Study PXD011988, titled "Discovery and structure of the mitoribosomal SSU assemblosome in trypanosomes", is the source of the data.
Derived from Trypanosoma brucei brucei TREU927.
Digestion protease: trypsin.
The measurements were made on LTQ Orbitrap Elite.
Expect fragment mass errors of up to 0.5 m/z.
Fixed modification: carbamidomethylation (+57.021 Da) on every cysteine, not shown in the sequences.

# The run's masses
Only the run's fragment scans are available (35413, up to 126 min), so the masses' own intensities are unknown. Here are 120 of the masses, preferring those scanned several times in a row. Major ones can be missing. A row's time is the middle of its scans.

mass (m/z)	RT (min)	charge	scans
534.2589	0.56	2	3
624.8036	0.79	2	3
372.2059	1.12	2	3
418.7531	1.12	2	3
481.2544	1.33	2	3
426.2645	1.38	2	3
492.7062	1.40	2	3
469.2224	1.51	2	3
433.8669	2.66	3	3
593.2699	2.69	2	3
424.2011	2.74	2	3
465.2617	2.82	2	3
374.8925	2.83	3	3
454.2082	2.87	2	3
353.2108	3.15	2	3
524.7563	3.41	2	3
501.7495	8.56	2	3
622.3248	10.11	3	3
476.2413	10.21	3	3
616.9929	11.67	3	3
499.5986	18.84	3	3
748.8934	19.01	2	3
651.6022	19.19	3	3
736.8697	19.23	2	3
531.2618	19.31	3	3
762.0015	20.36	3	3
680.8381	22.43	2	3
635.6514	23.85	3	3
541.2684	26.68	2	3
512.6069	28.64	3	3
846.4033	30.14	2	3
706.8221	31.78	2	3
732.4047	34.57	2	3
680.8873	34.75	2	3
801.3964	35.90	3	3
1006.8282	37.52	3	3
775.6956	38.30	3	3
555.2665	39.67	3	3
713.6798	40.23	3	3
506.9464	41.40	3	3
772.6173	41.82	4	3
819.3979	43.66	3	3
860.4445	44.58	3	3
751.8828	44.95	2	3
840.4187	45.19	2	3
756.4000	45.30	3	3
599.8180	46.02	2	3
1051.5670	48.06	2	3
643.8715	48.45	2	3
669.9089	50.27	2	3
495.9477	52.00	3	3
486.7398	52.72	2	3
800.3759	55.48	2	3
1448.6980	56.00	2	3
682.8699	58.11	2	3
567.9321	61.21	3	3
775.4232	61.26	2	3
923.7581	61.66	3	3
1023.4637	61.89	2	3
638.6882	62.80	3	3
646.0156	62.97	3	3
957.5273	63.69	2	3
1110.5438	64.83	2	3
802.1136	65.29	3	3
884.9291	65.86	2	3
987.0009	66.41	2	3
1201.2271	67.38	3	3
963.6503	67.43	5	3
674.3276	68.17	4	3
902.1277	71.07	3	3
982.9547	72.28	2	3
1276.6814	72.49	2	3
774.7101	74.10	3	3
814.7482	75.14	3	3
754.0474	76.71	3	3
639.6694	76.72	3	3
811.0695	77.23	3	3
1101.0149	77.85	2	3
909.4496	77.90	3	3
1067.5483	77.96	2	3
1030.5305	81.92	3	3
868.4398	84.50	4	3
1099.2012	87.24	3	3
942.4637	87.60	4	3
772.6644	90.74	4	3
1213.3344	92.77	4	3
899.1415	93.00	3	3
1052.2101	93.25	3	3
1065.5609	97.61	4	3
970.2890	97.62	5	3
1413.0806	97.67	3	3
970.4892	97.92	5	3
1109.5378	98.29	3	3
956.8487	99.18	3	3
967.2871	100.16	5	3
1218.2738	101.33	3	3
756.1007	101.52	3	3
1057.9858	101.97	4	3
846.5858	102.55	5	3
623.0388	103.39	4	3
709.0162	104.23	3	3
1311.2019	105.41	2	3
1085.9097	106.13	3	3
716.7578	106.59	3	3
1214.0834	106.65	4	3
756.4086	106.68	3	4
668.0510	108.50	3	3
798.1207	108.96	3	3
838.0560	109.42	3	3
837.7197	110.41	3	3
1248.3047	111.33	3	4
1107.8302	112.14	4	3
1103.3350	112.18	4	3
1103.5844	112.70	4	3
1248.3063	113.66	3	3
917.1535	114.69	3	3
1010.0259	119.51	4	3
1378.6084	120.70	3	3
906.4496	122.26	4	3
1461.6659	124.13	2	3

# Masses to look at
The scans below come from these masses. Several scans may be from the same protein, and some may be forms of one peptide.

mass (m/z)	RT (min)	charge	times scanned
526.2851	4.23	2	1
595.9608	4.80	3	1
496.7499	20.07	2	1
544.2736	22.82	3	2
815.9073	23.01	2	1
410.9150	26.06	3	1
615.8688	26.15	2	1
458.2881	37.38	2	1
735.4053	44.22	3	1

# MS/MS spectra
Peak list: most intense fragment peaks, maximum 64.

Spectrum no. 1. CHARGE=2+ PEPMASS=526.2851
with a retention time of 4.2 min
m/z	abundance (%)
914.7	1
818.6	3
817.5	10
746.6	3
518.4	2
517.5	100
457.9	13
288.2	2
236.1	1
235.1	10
Peptide matches:
* HPAGAVSSGLR, probability 90%
Labelled peaks: prec-H2O++ = 517.5, y10++ = 457.9, b2 = 235.1, y9 = 817.5, y9 M+1 = 818.6, y10 = 914.7

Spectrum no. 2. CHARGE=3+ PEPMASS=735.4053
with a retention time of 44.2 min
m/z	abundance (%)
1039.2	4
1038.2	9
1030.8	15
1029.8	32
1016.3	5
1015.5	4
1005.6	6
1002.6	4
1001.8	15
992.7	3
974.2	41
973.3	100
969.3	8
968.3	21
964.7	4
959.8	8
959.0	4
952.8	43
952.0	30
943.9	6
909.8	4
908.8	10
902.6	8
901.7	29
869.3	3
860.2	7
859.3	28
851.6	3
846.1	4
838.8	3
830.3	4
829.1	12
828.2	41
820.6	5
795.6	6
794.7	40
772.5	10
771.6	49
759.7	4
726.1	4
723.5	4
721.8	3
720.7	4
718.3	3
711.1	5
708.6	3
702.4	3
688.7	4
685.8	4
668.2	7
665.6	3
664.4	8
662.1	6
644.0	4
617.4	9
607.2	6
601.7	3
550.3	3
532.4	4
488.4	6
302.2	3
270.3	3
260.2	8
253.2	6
Peptide matches:
* LRPFTGLTAVRYPDEVELK, probability 90%
Labelled peaks: b17++ = 973.3, b14++ = 794.7, b18++ = 1029.8, b15++ = 859.3, y17++ = 968.3, b16++ = 908.8, y5 = 617.4, y2 = 260.2, b2-NH3 = 253.2, y4 = 488.4, b12++ = 688.7, y15++ = 846.1, y8 = 992.7, b2 = 270.3

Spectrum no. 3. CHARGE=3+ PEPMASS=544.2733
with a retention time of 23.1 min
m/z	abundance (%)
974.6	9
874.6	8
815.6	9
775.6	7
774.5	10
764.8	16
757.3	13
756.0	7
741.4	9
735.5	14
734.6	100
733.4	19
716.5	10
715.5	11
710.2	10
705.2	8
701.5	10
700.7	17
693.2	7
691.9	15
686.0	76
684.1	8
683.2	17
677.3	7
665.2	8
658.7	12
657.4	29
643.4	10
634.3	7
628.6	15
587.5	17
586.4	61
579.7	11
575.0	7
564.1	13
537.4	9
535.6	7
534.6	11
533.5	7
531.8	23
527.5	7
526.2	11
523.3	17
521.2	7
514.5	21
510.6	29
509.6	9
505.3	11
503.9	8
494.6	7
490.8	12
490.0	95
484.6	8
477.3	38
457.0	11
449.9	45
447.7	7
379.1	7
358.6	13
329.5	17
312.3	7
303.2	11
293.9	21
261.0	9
Peptide matches:
* YPDEVELKAPGEQR, probability 99%
Labelled peaks: y13++ = 734.6, y13+++ = 490.0, y12++ = 686.0, y5 = 586.4, y8++ = 449.9, a4 = 477.3, y6 = 657.4, y9++ or b9-H2O++ = 514.5, b6 = 733.4, b9++ = 523.3, y5 M+1 = 587.5, y11++ = 628.6, y10++ = 564.1, b4 = 505.3, y2 = 303.2, b2 = 261.0, b8 = 974.6, b12++ = 665.2

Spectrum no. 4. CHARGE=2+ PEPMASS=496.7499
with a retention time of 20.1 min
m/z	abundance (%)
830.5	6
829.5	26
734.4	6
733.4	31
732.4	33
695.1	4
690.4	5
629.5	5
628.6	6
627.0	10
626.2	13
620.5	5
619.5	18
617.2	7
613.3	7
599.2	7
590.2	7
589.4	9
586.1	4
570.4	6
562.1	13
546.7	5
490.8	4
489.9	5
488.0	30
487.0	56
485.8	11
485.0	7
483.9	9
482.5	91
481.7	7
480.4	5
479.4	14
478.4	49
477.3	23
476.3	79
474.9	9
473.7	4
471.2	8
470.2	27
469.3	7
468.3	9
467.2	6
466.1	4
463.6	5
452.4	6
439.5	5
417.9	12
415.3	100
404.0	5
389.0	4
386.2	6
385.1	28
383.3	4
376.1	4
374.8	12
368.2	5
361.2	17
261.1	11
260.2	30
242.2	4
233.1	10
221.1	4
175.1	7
Peptide matches:
* YPDEVELK, probability 99%
Labelled peaks: y7++ = 415.3, y6 = 732.4, y2 = 260.2, y4-H2O = 470.2, y7 = 829.5, b2 = 261.1, a2 = 233.1, y7 M+1 = 830.5, b3 = 376.1, y2-H2O = 242.2

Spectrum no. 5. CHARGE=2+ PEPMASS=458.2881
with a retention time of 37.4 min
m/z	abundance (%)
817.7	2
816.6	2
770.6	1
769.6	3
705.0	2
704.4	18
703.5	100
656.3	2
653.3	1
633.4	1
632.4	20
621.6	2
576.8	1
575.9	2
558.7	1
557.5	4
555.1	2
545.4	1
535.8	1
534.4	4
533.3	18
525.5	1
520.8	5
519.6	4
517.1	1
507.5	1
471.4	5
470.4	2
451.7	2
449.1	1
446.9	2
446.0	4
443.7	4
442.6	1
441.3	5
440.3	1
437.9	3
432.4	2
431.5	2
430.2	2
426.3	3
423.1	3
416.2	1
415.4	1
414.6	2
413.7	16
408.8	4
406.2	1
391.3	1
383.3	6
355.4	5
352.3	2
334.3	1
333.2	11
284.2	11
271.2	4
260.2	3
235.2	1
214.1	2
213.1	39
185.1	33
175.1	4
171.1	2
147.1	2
Peptide matches:
* VLAVAAMLK, probability 99%
Labelled peaks: y7 = 703.5, b2 = 213.1, a2 = 185.1, y6 = 632.4, y7 M+1 = 704.4, y5 = 533.3, b3 = 284.2, b4 = 383.3, y8++ = 408.8, y5 M+1 = 534.4, b8 = 769.6, y2 = 260.2, a5 = 426.3, y1 = 147.1, y8 = 816.6, b8 M+1 = 770.6, y6 M+1 = 633.4

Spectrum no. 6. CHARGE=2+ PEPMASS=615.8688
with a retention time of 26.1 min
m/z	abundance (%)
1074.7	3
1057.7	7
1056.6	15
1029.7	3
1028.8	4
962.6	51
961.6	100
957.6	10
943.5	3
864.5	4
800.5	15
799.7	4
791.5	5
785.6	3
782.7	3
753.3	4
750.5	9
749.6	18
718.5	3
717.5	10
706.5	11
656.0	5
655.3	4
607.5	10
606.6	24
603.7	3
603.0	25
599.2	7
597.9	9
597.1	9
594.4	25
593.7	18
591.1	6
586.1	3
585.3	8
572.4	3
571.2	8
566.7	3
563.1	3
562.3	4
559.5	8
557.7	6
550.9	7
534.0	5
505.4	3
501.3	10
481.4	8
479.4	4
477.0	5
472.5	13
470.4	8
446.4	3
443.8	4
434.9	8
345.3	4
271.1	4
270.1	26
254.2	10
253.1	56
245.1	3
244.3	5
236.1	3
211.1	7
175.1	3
Peptide matches:
* LRPFTGLTAVR, probability 99%
Labelled peaks: y9 = 961.6, b2-NH3 = 253.1, y9 M+1 = 962.6, b2 = 270.1, b10 = 1056.6, y9-H2O++ = 472.5, y7 = 717.5, b9 = 957.6, y9++ = 481.4, b10 M+1 = 1057.7, y8 = 864.5, y3 = 345.3, y7 M+1 = 718.5, y1 = 175.1, y4 = 446.4, y9-H2O = 943.5, b7 = 785.6

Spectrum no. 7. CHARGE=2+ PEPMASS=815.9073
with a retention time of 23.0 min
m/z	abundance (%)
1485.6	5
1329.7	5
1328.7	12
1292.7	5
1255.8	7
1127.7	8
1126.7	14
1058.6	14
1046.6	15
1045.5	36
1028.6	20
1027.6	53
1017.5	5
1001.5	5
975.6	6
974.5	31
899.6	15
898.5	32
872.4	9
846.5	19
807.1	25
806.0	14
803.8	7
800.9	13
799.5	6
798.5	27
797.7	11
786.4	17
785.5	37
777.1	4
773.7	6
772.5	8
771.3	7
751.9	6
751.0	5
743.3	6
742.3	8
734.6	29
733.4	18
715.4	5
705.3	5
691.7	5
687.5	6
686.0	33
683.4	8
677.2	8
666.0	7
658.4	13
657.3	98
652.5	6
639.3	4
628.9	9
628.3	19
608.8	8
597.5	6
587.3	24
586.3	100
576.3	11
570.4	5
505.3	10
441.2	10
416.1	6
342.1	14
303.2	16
The same neutral mass as scan 3, at another charge and at about the same time. Recurring here: that scan's b6, b8, y2, y5, y6, y11++, y12++ and y13++.
Peptide matches:
* YPDEVELKAPGEQR, probability 99%
Labelled peaks: y5 = 586.3, y6 = 657.3, y9 = 1027.6, y7 = 785.5, b9 = 1045.5, y12++ = 686.0, y8 = 898.5, b8 = 974.5, y13++ = 734.6, prec-H2O++ = 807.1, y5 M+1 = 587.3, y9 M+1 = 1028.6, y11++ = 628.3, b7 = 846.5, b6 = 733.4, y7 M+1 = 786.4, y2 = 303.2, b9 M+1 = 1046.6, y8 M+1 = 899.6, y10 = 1126.7, y6 M+1 = 658.4, b12 = 1328.7, a5 = 576.3, b4 = 505.3, y10 M+1 = 1127.7, y11 = 1255.8, b8 M+1 = 975.6, b12 M+1 = 1329.7, a9 = 1017.5, b6-H2O = 715.4, a6 = 705.3, y6-H2O = 639.3

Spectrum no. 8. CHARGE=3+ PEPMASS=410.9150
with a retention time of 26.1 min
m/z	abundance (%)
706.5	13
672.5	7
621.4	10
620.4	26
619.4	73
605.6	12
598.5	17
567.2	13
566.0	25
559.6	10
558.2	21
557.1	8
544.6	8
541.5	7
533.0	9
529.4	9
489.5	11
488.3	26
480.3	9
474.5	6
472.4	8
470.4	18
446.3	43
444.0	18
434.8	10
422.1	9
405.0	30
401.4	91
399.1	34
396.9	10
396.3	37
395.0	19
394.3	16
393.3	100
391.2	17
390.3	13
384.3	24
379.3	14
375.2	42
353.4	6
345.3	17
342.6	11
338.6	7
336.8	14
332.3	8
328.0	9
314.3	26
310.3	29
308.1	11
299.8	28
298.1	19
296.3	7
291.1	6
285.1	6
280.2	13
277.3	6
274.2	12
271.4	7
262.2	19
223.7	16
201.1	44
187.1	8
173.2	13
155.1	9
Peptide matches:
* LRPFTGLTAVR, probability 99%
Labelled peaks: b7++ = 393.3, y4 = 446.3, b8++ = 444.0, y3 = 345.3, b6++ = 336.8, y5++ = 280.2, y2 = 274.2, b5++ = 308.1, b6 = 672.5

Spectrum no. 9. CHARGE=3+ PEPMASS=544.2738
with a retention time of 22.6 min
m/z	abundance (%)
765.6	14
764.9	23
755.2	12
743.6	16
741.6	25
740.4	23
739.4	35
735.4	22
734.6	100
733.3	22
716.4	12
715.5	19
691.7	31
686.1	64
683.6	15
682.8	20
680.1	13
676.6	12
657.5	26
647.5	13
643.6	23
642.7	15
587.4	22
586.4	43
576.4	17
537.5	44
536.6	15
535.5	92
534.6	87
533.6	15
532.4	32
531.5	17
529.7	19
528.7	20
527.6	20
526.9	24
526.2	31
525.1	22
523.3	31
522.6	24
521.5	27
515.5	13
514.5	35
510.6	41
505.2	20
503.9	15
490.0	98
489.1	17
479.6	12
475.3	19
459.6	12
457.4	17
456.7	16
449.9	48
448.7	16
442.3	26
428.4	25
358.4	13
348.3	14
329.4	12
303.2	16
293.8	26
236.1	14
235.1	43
The same neutral mass as scan 7, at another charge and at about the same time. Recurring here: scan 7's b4, b6, y2, y5, y12++ and y13++.
Peptide matches:
* YPDEVELKAPGEQR, probability 99%
Labelled peaks: y13++ = 734.6, y13+++ = 490.0, y12++ = 686.1, y8++ = 449.9, y5 = 586.4, y9++ = 514.5, b9++ = 523.3, y5 M+1 = 587.4, b6 = 733.3, b4 = 505.2, y4 = 489.1, y2 = 303.2

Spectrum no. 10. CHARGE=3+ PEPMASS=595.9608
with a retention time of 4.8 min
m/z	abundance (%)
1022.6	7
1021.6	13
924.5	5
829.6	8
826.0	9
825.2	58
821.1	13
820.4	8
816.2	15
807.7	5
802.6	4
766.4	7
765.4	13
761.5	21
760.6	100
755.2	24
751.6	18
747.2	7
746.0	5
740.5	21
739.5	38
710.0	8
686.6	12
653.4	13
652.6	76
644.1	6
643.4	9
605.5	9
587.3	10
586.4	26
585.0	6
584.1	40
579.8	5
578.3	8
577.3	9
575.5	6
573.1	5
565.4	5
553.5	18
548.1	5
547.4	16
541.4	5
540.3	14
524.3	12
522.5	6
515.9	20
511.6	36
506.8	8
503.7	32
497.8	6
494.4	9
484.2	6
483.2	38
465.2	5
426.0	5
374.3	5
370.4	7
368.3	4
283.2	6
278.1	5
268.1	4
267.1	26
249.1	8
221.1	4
Peptide matches:
* HETDGPKPGQPGGLHMK, probability 99%
Labelled peaks: y15++ = 760.6, y13++ = 652.6, y16++ = 825.2, y7 = 739.5, b4 = 483.2, y10++ = 511.6, b15+++ = 503.7, b2 = 267.1, b15++ = 755.2, y7 M+1 = 740.5, y15-H2O++ = 751.6, b16+++ = 547.4, y16-H2O++ = 816.2, b5 = 540.3, b7 = 765.4, y10 = 1021.6, b14++ = 686.6, b10++ = 524.3, y14++ = 710.0, b2-H2O = 249.1, b16++ = 820.4, y10 M+1 = 1022.6, y7++ = 370.4, b7 M+1 = 766.4, b4 M+1 = 484.2, y11++ = 575.5, y9 = 924.5, b11++ = 573.1, b4-H2O = 465.2, b5 M+1 = 541.4, y2 = 278.1, b3 = 368.3

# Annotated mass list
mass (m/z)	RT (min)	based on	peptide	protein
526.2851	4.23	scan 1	HPAGAVSSGLR	Tb03.26J7.930
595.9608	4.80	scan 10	HETDGPKPGQPGGLHMK	Tb03.26J7.930
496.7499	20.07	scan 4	YPDEVELK	Tb03.26J7.930
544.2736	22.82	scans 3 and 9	YPDEVELKAPGEQR	Tb03.26J7.930
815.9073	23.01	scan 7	YPDEVELKAPGEQR	Tb03.26J7.930
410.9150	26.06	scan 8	LRPFTGLTAVR	Tb03.26J7.930
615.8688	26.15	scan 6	LRPFTGLTAVR	Tb03.26J7.930
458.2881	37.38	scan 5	VLAVAAMLK	Tb03.26J7.930
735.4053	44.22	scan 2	LRPFTGLTAVRYPDEVELK	Tb03.26J7.930

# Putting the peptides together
- Scans 1, 2, 3, 4, 5, 6, 7, 8, 9 and 10: 7 peptides of Pentacotripeptide-repeat region of PRORP domain-containing protein (Tb03.26J7.930, Q580I7). These scans cover residues 578-586, 613-637 and 642-669 of its 675 residues.